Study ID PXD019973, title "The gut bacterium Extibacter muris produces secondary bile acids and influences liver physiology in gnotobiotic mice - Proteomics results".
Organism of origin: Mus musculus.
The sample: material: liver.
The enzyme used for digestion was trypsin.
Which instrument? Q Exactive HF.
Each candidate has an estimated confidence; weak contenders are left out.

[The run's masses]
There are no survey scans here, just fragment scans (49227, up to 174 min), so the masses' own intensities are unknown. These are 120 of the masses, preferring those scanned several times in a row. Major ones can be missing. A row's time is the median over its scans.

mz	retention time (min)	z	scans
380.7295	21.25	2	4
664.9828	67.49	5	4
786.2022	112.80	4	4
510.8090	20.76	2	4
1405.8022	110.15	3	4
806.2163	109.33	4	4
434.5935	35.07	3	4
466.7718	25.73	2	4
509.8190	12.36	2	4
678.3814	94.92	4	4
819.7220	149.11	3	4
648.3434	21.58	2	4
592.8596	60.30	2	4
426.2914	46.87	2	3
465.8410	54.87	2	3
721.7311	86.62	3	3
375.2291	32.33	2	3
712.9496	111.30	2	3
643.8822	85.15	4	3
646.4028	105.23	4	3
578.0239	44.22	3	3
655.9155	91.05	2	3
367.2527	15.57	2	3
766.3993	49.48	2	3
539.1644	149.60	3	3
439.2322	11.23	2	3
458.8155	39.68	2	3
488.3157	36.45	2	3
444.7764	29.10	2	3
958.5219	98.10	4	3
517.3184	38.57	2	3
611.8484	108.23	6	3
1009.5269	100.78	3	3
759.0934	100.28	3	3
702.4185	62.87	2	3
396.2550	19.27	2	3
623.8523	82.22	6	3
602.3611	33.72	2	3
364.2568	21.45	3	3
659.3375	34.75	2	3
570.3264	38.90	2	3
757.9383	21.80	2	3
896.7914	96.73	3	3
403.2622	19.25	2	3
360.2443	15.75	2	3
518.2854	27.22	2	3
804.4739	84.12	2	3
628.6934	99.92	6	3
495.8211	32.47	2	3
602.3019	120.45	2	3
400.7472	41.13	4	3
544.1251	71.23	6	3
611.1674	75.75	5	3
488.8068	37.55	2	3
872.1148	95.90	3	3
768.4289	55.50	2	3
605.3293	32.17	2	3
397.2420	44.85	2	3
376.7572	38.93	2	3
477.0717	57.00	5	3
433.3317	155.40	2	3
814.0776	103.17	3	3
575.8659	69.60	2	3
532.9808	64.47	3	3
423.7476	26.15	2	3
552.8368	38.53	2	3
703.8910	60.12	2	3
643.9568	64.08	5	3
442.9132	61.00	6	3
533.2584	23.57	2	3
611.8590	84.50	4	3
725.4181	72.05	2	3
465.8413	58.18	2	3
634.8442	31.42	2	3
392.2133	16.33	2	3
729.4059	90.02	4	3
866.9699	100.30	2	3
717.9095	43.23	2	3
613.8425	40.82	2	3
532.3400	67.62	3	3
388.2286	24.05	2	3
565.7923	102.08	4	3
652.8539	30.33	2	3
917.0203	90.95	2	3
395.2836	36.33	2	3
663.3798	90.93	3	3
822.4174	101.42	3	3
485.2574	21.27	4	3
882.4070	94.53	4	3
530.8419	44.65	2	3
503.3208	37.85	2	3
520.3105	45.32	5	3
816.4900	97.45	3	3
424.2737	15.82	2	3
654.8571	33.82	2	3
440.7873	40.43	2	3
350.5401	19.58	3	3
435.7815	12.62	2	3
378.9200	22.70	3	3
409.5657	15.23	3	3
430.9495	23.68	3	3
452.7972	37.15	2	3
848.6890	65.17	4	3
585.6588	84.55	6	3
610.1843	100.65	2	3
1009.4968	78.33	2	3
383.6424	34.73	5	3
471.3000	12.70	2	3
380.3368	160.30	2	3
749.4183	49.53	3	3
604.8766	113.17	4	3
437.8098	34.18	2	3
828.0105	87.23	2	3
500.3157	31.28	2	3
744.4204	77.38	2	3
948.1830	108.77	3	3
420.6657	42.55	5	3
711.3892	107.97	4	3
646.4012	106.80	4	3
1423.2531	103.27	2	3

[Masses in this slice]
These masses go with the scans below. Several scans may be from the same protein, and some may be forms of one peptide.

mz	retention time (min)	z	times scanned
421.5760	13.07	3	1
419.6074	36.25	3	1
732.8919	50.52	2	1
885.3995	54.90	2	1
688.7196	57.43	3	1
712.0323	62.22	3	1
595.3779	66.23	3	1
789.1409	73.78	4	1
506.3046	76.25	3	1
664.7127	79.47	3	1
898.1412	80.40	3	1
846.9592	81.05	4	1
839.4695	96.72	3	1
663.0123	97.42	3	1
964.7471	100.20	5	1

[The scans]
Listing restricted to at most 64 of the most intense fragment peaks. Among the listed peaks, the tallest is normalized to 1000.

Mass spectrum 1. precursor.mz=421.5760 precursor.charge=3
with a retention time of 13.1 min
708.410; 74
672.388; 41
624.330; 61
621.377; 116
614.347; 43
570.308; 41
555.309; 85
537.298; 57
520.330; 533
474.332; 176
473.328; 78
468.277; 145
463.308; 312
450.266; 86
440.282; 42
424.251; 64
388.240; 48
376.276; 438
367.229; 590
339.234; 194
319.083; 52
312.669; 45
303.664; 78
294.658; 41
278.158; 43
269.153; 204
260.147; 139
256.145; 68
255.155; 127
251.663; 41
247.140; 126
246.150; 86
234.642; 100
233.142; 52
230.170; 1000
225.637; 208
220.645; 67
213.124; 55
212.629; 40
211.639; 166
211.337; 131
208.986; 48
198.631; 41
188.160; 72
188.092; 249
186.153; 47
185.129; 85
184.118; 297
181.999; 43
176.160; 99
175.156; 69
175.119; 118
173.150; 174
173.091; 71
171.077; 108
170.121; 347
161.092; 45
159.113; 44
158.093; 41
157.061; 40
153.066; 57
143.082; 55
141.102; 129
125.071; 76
Peptide call: [+229.1629]-HTSSTGSK[+229.1629]
Probability: 99%
Fragment ions:
| m/z | ion |
|---|---|
| 376.28 | y1 +K[+229.1629] |
| 463.31 | y2 +S |
| 520.33 | y3 +G |
| 621.38 | y4 +T |
| 708.41 | y5 +S |
| 367.23 | b1 +[+229.1629]-H |
| 184.12 | b1 2+ |
| 468.28 | b2 +T |
| 234.64 | b2 2+ |
| 555.31 | b3 +S |
| 278.16 | b3 2+ |
| 251.66 | y3-H2O 2+ |
| 450.27 | b2-H2O |
| 225.64 | b2-H2O 2+ |
| 537.30 | b3-H2O |
| 269.15 | b3-H2O 2+ |
| 624.33 | b4-H2O |
| 312.67 | b4-H2O 2+ |
| 339.23 | a1 |
| 440.28 | a2 |
| 230.17 | whole tag |

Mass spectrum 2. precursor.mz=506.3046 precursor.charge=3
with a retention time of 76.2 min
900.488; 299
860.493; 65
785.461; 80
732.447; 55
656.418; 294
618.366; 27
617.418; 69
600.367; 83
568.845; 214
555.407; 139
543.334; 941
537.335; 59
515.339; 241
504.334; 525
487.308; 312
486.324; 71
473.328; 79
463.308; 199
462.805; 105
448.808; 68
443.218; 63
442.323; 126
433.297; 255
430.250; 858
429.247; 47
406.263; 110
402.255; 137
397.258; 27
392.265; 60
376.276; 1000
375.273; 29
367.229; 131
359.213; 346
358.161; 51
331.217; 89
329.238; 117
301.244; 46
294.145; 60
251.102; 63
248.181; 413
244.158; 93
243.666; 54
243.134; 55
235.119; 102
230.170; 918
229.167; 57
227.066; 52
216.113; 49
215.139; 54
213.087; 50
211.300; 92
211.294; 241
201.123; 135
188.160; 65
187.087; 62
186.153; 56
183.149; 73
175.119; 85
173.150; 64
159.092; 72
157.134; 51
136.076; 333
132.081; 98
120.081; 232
Peptide call: [+229.1629]-EAILEDLQK[+229.1629]
Probability: 99%
Fragment ions:
| m/z | ion |
|---|---|
| 376.28 | y1 +K[+229.1629] |
| 504.33 | y2 +Q |
| 617.42 | y3 +L |
| 732.45 | y4 +D |
| 359.21 | b1 +[+229.1629]-E |
| 430.25 | b2 +A |
| 543.33 | b3 +I |
| 656.42 | b4 +L |
| 785.46 | b5 +E |
| 900.49 | b6 +D |
| 486.32 | y2-H2O |
| 487.31 | y2-NH3 |
| 244.16 | y2-NH3 2+ |
| 331.22 | a1 |
| 402.26 | a2 |
| 515.34 | a3 |
| 215.14 | int(LE-CO) |
| 243.13 | int(LE) |
| 358.16 | int(LED) |
| 230.17 | whole tag |

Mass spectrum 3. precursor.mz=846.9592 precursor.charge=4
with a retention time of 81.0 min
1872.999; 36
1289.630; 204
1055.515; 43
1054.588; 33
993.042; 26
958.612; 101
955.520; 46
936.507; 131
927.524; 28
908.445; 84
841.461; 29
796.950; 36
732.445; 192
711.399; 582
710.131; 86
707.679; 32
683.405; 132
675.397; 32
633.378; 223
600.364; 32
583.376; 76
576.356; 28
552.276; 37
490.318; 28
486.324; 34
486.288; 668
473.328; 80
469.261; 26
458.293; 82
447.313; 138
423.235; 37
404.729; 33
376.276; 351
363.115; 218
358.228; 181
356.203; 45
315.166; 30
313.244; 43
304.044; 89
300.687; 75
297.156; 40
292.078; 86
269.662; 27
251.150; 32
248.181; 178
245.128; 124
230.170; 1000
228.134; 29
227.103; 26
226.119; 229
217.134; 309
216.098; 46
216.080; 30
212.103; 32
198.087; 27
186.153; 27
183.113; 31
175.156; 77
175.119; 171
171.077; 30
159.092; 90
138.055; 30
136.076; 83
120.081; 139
Peptide call: [+229.1629]-QQPQPFVQSMLPQK[+229.1629]PHFGAVEETFR
Probability: 90%
Fragment ions:
| m/z | ion |
|---|---|
| 175.12 | y1 +R |
| 423.24 | y3 +TF |
| 552.28 | y4 +E |
| 908.45 | y8 |
| 1055.52 | y9 +F |
| 1289.63 | y11 +PH |
| 936.51 | y14 2+ +PQK[+229.1629] |
| 993.04 | y15 2+ +L |
| 358.23 | b1 +[+229.1629]-Q |
| 486.29 | b2 +Q |
| 711.40 | b4 +PQ |
| 955.52 | b6 +PF |
| 1054.59 | b7 +V |
| 469.26 | b2-NH3 |
| 458.29 | a2 |
| 683.41 | a4 |
| 927.52 | a6 |
| 228.13 | int(GAV) |
| 297.16 | int(VQS-H2O) |
| 315.17 | int(VQS) |
| 583.38 | int(PQK[+229.1629]) |
| 120.08 | F immonium |
| 230.17 | whole tag |

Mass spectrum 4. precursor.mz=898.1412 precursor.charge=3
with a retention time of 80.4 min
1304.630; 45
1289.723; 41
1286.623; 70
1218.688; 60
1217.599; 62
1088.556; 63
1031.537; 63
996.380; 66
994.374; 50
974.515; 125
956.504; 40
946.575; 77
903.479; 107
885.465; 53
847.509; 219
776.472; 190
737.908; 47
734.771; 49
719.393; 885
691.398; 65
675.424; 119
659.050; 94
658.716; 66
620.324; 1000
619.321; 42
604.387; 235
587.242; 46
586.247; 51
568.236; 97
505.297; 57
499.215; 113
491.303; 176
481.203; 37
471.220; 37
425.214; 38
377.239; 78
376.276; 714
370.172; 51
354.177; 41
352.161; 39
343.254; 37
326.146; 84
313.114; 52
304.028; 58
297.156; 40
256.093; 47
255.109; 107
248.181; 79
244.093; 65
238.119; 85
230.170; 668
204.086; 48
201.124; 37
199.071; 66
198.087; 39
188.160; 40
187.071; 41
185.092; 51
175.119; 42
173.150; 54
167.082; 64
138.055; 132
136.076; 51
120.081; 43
Peptide call: [+229.1629]-FQDVPSAGGESVAGGGTVATALDK[+229.1629]
Probability: 99%
Fragment ions:
| m/z | ion |
|---|---|
| 376.28 | y1 +K[+229.1629] |
| 491.30 | y2 +D |
| 604.39 | y3 +L |
| 675.42 | y4 +A |
| 776.47 | y5 +T |
| 847.51 | y6 +A |
| 946.58 | y7 +V |
| 1218.69 | y11 |
| 1289.72 | y12 +A |
| 377.24 | b1 +[+229.1629]-F |
| 505.30 | b2 +Q |
| 620.32 | b3 +D |
| 719.39 | b4 +V |
| 903.48 | b6 +PS |
| 974.52 | b7 +A |
| 1031.54 | b8 +G |
| 1088.56 | b9 +G |
| 1217.60 | b10 +E |
| 1304.63 | b11 +S |
| 885.47 | b6-H2O |
| 956.50 | b7-H2O |
| 1286.62 | b11-H2O |
| 691.40 | a4 |
| 167.08 | int(PS-H2O) |
| 185.09 | int(PS) |
| 187.07 | int(GE) |
| 201.12 | int(TV) |
| 244.09 | int(QD) |
| 370.17 | int(PSAGG) |
| 499.22 | int(PSAGGE) |
| 120.08 | F immonium |
| 230.17 | whole tag |

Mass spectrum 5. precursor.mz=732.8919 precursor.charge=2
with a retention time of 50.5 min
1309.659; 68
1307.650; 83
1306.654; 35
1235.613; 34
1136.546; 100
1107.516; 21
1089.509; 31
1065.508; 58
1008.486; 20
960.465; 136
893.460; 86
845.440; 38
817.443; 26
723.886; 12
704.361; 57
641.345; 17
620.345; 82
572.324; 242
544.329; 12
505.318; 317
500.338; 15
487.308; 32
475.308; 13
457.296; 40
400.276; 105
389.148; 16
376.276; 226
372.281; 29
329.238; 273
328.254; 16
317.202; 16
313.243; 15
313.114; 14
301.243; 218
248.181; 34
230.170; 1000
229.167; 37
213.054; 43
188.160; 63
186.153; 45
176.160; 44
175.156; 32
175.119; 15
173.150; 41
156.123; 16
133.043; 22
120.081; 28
Peptide call: [+229.1629]-VAGDC[+57.0215]LDEK[+229.1629]
Probability: 99%
Fragment ions:
| m/z | ion |
|---|---|
| 376.28 | y1 +K[+229.1629] |
| 505.32 | y2 +E |
| 620.35 | y3 +D |
| 893.46 | y5 +C[+57.0215]L |
| 1008.49 | y6 +D |
| 1065.51 | y7 +G |
| 1136.55 | y8 +A |
| 329.24 | b1 +[+229.1629]-V |
| 400.28 | b2 +A |
| 457.30 | b3 +G |
| 572.32 | b4 +D |
| 845.44 | b6 +C[+57.0215]L |
| 960.47 | b7 +D |
| 1089.51 | b8 +E |
| 487.31 | y2-H2O |
| 301.24 | a1 |
| 372.28 | a2 |
| 544.33 | a4 |
| 817.44 | a6 |
| 723.89 | prec-H2O 2+ |
| 389.15 | int(DC[+57.0215]L) |
| 133.04 | C(cam) immonium |
| 230.17 | whole tag |

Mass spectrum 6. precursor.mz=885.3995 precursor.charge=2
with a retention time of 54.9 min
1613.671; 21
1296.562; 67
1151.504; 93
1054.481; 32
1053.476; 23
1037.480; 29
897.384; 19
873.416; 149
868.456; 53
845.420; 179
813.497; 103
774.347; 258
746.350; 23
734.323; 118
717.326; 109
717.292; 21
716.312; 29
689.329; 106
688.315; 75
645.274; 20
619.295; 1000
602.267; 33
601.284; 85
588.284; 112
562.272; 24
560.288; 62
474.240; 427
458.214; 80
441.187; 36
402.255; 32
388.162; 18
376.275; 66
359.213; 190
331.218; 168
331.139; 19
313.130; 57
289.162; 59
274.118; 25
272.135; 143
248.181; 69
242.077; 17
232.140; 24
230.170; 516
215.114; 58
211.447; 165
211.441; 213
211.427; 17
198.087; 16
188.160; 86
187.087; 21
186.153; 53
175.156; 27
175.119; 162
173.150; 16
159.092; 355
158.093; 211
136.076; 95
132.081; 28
Peptide call: [+229.1629]-EDNEGVYN[+0.9840]GSWGGR
Probability: 99%
Fragment ions:
| m/z | ion |
|---|---|
| 175.12 | y1 +R |
| 232.14 | y2 +G |
| 289.16 | y3 +G |
| 562.27 | y5 +SW |
| 619.30 | y6 +G |
| 734.32 | y7 +N[+0.9840] |
| 897.38 | y8 +Y |
| 1053.48 | y10 +GV |
| 1296.56 | y12 +NE |
| 359.21 | b1 +[+229.1629]-E |
| 474.24 | b2 +D |
| 588.28 | b3 +N |
| 717.33 | b4 +E |
| 774.35 | b5 +G |
| 873.42 | b6 +V |
| 1151.50 | b8 +YN[+0.9840] |
| 158.09 | y1-NH3 |
| 215.11 | y2-NH3 |
| 272.14 | y3-NH3 |
| 458.21 | y4-NH3 |
| 601.28 | y6-H2O |
| 602.27 | y6-NH3 |
| 716.31 | y7-H2O |
| 717.29 | y7-NH3 |
| 331.22 | a1 |
| 560.29 | a3 |
| 689.33 | a4 |
| 746.35 | a5 |
| 845.42 | a6 |
| 274.12 | int(SW) |
| 313.13 | int(GSW-H2O) |
| 331.14 | int(GSW) |
| 388.16 | int(GSWG) |
| 136.08 | Y immonium |
| 159.09 | W immonium |
| 230.17 | whole tag |

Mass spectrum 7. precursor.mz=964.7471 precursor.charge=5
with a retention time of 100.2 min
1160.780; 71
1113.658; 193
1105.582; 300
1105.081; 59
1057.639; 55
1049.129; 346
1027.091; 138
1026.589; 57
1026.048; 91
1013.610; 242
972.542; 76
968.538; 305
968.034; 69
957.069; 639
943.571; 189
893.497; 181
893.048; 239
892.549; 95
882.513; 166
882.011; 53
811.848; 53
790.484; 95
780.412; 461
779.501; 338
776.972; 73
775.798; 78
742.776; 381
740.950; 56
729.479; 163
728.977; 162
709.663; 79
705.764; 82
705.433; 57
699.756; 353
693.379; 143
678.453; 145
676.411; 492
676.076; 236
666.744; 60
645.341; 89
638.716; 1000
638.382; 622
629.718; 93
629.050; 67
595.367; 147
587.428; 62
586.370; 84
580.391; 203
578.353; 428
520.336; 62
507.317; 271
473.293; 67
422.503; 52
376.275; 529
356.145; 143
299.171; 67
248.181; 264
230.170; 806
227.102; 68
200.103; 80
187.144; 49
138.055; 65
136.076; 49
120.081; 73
Peptide call: none found

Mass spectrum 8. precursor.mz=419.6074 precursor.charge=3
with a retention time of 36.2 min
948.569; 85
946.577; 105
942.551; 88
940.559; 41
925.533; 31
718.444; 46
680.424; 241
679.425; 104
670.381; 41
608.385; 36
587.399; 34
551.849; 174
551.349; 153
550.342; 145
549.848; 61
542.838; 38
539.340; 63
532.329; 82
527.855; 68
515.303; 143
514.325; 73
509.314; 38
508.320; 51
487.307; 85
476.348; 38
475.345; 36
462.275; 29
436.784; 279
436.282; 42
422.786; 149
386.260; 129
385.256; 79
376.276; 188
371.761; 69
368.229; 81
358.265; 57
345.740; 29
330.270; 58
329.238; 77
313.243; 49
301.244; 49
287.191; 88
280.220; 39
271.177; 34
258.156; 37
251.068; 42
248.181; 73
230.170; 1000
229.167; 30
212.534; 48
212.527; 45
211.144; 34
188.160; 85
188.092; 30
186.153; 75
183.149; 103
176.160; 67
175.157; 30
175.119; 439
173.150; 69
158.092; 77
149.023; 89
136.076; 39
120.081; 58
Peptide call: [+229.1629]-GVEK[+229.1629]PLR
Probability: 99%
Fragment ions:
| m/z | ion |
|---|---|
| 175.12 | y1 +R |
| 385.26 | y3 +PL |
| 371.76 | y4 2+ +K[+229.1629] |
| 436.28 | y5 2+ +E |
| 287.19 | b1 +[+229.1629]-G |
| 386.26 | b2 +V |
| 515.30 | b3 +E |
| 436.78 | b4 2+ +K[+229.1629] |
| 158.09 | y1-NH3 |
| 271.18 | y2-NH3 |
| 368.23 | y3-NH3 |
| 358.27 | a2 |
| 487.31 | a3 |
| 230.17 | whole tag |

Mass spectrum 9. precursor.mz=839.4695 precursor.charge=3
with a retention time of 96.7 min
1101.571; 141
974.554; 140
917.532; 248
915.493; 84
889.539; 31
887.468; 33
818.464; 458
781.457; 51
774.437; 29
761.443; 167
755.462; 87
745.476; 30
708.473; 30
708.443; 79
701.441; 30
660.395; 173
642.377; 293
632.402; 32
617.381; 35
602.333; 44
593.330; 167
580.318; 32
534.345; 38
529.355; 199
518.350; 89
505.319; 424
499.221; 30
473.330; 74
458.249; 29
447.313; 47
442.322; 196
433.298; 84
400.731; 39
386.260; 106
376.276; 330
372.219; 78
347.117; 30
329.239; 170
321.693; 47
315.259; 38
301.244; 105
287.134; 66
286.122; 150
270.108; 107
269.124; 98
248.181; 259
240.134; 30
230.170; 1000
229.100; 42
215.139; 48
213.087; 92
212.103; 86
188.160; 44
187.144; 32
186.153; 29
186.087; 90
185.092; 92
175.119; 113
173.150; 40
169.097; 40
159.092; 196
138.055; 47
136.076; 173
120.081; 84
Peptide call: [+229.1629]-VLSMTGVGQTLVWC[+57.0215]LHK[+229.1629]E
Probability: 90%
Fragment ions:
| m/z | ion |
|---|---|
| 505.32 | y2 +K[+229.1629]E |
| 642.38 | y3 +H |
| 321.69 | y3 2+ |
| 755.46 | y4 +L |
| 915.49 | y5 +C[+57.0215] |
| 458.25 | y5 2+ |
| 1101.57 | y6 +W |
| 329.24 | b1 +[+229.1629]-V |
| 442.32 | b2 +L |
| 529.36 | b3 +S |
| 660.40 | b4 +M |
| 761.44 | b5 +T |
| 818.46 | b6 +G |
| 917.53 | b7 +V |
| 974.55 | b8 +G |
| 301.24 | a1 |
| 632.40 | a4 |
| 889.54 | a7 |
| 186.09 | int(GQ) |
| 187.14 | int(TL-CO) |
| 215.14 | int(TL) |
| 269.12 | int(GQT-H2O) |
| 287.13 | int(GQT) |
| 347.12 | int(WC[+57.0215]) |
| 159.09 | W immonium |
| 230.17 | whole tag |

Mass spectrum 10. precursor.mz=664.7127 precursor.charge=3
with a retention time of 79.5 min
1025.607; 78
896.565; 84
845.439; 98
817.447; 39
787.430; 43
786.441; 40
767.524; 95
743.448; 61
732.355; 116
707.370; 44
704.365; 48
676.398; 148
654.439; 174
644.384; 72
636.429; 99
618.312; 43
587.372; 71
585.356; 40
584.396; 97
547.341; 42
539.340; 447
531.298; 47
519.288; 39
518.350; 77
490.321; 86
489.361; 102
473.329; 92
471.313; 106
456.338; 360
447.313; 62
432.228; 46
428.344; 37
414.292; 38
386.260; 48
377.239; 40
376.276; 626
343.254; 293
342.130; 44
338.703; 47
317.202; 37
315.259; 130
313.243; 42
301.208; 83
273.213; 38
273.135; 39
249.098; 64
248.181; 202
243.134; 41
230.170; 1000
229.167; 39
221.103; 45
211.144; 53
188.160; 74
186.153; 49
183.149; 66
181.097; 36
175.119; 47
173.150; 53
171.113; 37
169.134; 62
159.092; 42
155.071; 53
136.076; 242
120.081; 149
Peptide call: [+229.1629]-IIPTLEEYQHYK[+229.1629]
Probability: 99%
Fragment ions:
| m/z | ion |
|---|---|
| 376.28 | y1 +K[+229.1629] |
| 539.34 | y2 +Y |
| 676.40 | y3 +H |
| 338.70 | y3 2+ |
| 343.25 | b1 +[+229.1629]-I |
| 456.34 | b2 +I |
| 654.44 | b4 +PT |
| 767.52 | b5 +L |
| 896.57 | b6 +E |
| 1025.61 | b7 +E |
| 786.44 | y4-H2O |
| 787.43 | y4-NH3 |
| 636.43 | b4-H2O |
| 315.26 | a1 |
| 428.34 | a2 |
| 183.15 | int(IP-CO) |
| 211.14 | int(IP) |
| 243.13 | int(LE) |
| 136.08 | Y immonium |
| 230.17 | whole tag |

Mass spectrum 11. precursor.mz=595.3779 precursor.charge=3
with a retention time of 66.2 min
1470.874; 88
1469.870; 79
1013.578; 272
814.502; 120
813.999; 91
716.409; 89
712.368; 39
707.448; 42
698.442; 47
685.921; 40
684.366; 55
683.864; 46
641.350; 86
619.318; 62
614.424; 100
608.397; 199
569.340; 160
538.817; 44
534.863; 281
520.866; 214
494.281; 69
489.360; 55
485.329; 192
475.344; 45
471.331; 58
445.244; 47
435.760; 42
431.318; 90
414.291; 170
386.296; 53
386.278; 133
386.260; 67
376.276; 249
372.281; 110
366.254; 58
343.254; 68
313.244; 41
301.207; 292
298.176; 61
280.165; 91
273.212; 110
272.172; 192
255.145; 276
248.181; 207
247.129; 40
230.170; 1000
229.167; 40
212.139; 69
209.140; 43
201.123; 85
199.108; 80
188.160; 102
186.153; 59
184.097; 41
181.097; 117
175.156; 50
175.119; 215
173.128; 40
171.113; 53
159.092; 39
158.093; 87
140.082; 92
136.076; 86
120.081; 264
Peptide call: [+229.1629]-ALK[+229.1629]PTVFPTVPR
Probability: 99%
Fragment ions:
| m/z | ion |
|---|---|
| 175.12 | y1 +R |
| 272.17 | y2 +P |
| 569.34 | y5 +PTV |
| 716.41 | y6 +F |
| 1013.58 | y9 +PTV |
| 685.92 | y10 2+ +K[+229.1629] |
| 301.21 | b1 +[+229.1629]-A |
| 414.29 | b2 +L |
| 386.28 | b3 2+ +K[+229.1629] |
| 485.33 | b5 2+ +PT |
| 534.86 | b6 2+ +V |
| 608.40 | b7 2+ +F |
| 707.45 | b9 2+ +PT |
| 158.09 | y1-NH3 |
| 255.15 | y2-NH3 |
| 698.44 | b9-H2O 2+ |
| 273.21 | a1 |
| 386.30 | a2 |
| 171.11 | int(PT-CO) |
| 173.13 | int(TV-CO) |
| 181.10 | int(PT-H2O) |
| 199.11 | int(PT) |
| 201.12 | int(TV) |
| 280.17 | int(PTV-H2O) |
| 298.18 | int(PTV) |
| 445.24 | int(PTVF) |
| 120.08 | F immonium |
| 230.17 | whole tag |

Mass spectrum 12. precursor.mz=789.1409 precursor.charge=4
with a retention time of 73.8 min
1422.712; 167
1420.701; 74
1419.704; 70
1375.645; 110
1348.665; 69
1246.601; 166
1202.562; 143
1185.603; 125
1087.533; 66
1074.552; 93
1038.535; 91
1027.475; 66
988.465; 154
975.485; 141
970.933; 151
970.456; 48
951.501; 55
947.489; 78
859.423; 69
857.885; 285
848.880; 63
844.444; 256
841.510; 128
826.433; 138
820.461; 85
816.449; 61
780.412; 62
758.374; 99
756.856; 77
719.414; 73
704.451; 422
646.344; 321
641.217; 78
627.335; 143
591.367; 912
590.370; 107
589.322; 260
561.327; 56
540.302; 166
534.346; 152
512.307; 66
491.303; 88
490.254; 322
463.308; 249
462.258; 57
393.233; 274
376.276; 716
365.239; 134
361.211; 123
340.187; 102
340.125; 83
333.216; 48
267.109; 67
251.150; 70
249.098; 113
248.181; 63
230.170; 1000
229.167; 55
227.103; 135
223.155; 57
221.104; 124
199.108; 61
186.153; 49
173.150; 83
Peptide call: [+229.1629]-MEVGPTMVGDEHSDPELMQHLGASK[+229.1629]
Probability: 99%
Fragment ions:
| m/z | ion |
|---|---|
| 376.28 | y1 +K[+229.1629] |
| 463.31 | y2 +S |
| 534.35 | y3 +A |
| 591.37 | y4 +G |
| 704.45 | y5 +L |
| 841.51 | y6 +H |
| 361.21 | b1 +[+229.1629]-M |
| 490.25 | b2 +E |
| 589.32 | b3 +V |
| 646.34 | b4 +G |
| 844.44 | b6 +PT |
| 975.49 | b7 +M |
| 1074.55 | b8 +V |
| 1246.60 | b10 +GD |
| 1375.65 | b11 +E |
| 756.86 | b12 2+ +H |
| 857.89 | b14 2+ +SD |
| 970.93 | b16 2+ +PE |
| 1027.48 | b17 2+ +L |
| 223.16 | y2-H2O 2+ |
| 826.43 | b6-H2O |
| 848.88 | b14-H2O 2+ |
| 333.22 | a1 |
| 462.26 | a2 |
| 561.33 | a3 |
| 816.45 | a6 |
| 947.49 | a7 |
| 199.11 | int(PT) |
| 227.10 | int(PE) |
| 249.10 | int(EH-H2O) |
| 251.15 | int(HL) |
| 267.11 | int(EH) |
| 340.13 | int(HSD) |
| 340.19 | int(PEL) |
| 230.17 | whole tag |
Likely also present: [+229.1629]-YFSMTEVDK[+229.1629], 2+, precursor 789.42. Ions: y2 491.30, b2 540.30, y3 590.37, b3 627.34, y4 719.41, b4 758.37, y5 820.46, b5 859.42, y6 951.50, b6 988.47, y7 1038.54, b7 1087.53, y8 1185.60, b8 1202.56

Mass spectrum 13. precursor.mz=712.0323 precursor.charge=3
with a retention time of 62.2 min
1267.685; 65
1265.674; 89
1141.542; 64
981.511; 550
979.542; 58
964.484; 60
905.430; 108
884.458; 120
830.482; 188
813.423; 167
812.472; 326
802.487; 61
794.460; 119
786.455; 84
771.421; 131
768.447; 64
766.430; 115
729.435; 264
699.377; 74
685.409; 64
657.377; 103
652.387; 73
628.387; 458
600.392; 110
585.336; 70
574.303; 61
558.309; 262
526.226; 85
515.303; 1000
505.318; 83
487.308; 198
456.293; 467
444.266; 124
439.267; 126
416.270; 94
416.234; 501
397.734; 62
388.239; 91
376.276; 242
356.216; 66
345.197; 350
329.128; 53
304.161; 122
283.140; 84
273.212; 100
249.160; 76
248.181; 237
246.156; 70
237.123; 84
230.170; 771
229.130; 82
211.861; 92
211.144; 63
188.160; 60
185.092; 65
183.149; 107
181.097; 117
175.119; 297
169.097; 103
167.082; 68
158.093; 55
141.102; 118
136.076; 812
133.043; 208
Peptide call: [+229.1629]-GEVITTYC[+57.0215]PANNEPIAR
Probability: 99%
Fragment ions:
| m/z | ion |
|---|---|
| 175.12 | y1 +R |
| 246.16 | y2 +A |
| 456.29 | y4 +PI |
| 585.34 | y5 +E |
| 699.38 | y6 +N |
| 813.42 | y7 +N |
| 884.46 | y8 +A |
| 981.51 | y9 +P |
| 1141.54 | y10 +C[+57.0215] |
| 416.23 | b2 +[+229.1629]-GE |
| 515.30 | b3 +V |
| 628.39 | b4 +I |
| 729.44 | b5 +T |
| 830.48 | b6 +T |
| 158.09 | y1-NH3 |
| 229.13 | y2-NH3 |
| 439.27 | y4-NH3 |
| 964.48 | y9-NH3 |
| 812.47 | b6-H2O |
| 388.24 | a2 |
| 487.31 | a3 |
| 600.39 | a4 |
| 802.49 | a6 |
| 141.10 | int(PA-CO) |
| 169.10 | int(PA) |
| 183.15 | int(PI-CO) |
| 211.14 | int(PI) |
| 283.14 | int(PAN) |
| 329.13 | int(C[+57.0215]PA) |
| 526.23 | int(PANNE) |
| 133.04 | C(cam) immonium |
| 136.08 | Y immonium |
| 230.17 | whole tag |

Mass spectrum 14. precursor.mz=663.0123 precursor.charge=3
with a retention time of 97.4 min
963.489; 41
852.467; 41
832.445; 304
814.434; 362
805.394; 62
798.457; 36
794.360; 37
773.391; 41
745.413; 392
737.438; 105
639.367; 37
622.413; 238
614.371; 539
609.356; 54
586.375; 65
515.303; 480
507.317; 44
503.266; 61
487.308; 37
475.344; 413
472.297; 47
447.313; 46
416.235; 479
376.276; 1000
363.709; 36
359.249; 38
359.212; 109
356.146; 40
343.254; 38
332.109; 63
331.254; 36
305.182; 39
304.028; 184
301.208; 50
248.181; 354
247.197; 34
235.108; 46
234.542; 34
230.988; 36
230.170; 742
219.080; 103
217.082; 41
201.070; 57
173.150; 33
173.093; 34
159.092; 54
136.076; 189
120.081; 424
Peptide call: [+229.1629]-ADVVMSMATDDFVK[+229.1629]
Probability: 99%
Fragment ions:
| m/z | ion |
|---|---|
| 376.28 | y1 +K[+229.1629] |
| 475.34 | y2 +V |
| 622.41 | y3 +F |
| 737.44 | y4 +D |
| 852.47 | y5 +D |
| 301.21 | b1 +[+229.1629]-A |
| 416.24 | b2 +D |
| 515.30 | b3 +V |
| 614.37 | b4 +V |
| 745.41 | b5 +M |
| 832.45 | b6 +S |
| 963.49 | b7 +M |
| 359.25 | y1-NH3 |
| 814.43 | b6-H2O |
| 487.31 | a3 |
| 586.38 | a4 |
| 173.09 | int(AT) |
| 201.07 | int(MS-H2O) |
| 217.08 | int(TD) |
| 219.08 | int(MS) |
| 332.11 | int(TDD) |
| 120.08 | F immonium |
| 230.17 | whole tag |

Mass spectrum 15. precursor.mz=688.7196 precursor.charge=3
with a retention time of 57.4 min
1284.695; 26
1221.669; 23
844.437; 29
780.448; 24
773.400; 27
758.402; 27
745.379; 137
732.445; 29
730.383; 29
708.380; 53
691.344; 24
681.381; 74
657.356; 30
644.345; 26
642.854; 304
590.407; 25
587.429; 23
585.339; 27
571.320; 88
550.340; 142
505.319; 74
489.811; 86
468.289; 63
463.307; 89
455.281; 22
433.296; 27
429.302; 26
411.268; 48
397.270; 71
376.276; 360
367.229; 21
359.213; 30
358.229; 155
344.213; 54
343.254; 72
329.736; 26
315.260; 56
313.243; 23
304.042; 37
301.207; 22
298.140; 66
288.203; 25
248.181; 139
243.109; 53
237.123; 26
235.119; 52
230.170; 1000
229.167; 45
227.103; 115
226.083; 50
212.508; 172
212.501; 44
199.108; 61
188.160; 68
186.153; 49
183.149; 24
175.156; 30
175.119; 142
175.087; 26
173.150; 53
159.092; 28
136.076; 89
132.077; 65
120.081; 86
Peptide call: [+229.1629]-K[+229.1629]AYGGAYDVMSSK[+229.1629]
Probability: 99%
Fragment ions:
| m/z | ion |
|---|---|
| 376.28 | y1 +K[+229.1629] |
| 463.31 | y2 +S |
| 550.34 | y3 +S |
| 681.38 | y4 +M |
| 780.45 | y5 +V |
| 587.43 | b1 +[+229.1629]-K[+229.1629] |
| 329.74 | b2 2+ +A |
| 411.27 | b3 2+ +Y |
| 468.29 | b5 2+ +GG |
| 585.34 | b7 2+ +AY |
| 1284.70 | b8 +D |
| 642.85 | b8 2+ |
| 136.08 | Y immonium |
| 230.17 | whole tag |

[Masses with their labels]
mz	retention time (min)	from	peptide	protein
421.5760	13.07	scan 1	[+229.1629]-HTSSTGSK[+229.1629]	Cast
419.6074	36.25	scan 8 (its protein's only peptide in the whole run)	[+229.1629]-GVEK[+229.1629]PLR	Igfbp4 (rests on one peptide)
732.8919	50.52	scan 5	[+229.1629]-VAGDC[+57.0215]LDEK[+229.1629]	Lrrc59
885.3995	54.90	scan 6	[+229.1629]-EDNEGVYN[+0.9840]GSWGGR	Aldh7a1
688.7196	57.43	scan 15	[+229.1629]-K[+229.1629]AYGGAYDVMSSK[+229.1629]	Pccb
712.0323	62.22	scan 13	[+229.1629]-GEVITTYC[+57.0215]PANNEPIAR	Aldh7a1
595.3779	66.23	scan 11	[+229.1629]-ALK[+229.1629]PTVFPTVPR	Acsl5
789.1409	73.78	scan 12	[+229.1629]-MEVGPTMVGDEHSDPELMQHLGASK[+229.1629]	Gchfr
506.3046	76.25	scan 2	[+229.1629]-EAILEDLQK[+229.1629]	Acsl5
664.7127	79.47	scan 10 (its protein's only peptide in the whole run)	[+229.1629]-IIPTLEEYQHYK[+229.1629]	Hnrnpk (or a close relative) (rests on one peptide)
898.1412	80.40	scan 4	[+229.1629]-FQDVPSAGGESVAGGGTVATALDK[+229.1629]	Cast
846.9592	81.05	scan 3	[+229.1629]-QQPQPFVQSMLPQK[+229.1629]PHFGAVEETFR	Hsdl2
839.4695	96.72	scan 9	[+229.1629]-VLSMTGVGQTLVWC[+57.0215]LHK[+229.1629]E	Gchfr
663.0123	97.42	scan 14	[+229.1629]-ADVVMSMATDDFVK[+229.1629]	Hsdl2
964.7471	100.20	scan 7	unknown	-

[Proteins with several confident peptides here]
- Scans 1 and 4: 2 peptides of Calpastatin (Cast, P51125). These scans cover residues 147-154 and 181-204 of its 788 residues.
- Scans 2 and 11: 2 peptides of Long-chain-fatty-acid--CoA ligase 5 (Acsl5, Q8JZR0). These scans cover residues 342-353 and 617-625 of its 683 residues.
- Scans 3 and 14: 2 peptides of Hydroxysteroid dehydrogenase-like protein 2 (Hsdl2, Q2TPA8). These scans cover residues 363-387 and 437-450 of its 490 residues.
- Scans 6 and 13: 2 peptides of Alpha-aminoadipic semialdehyde dehydrogenase (Aldh7a1, Q9DBF1). These scans cover residues 49-79 of its 539 residues.
- Scans 9 and 12: 2 peptides of GTP cyclohydrolase 1 feedback regulatory protein (Gchfr, P99025). These scans cover residues 12-36 and 67-84 of its 84 residues.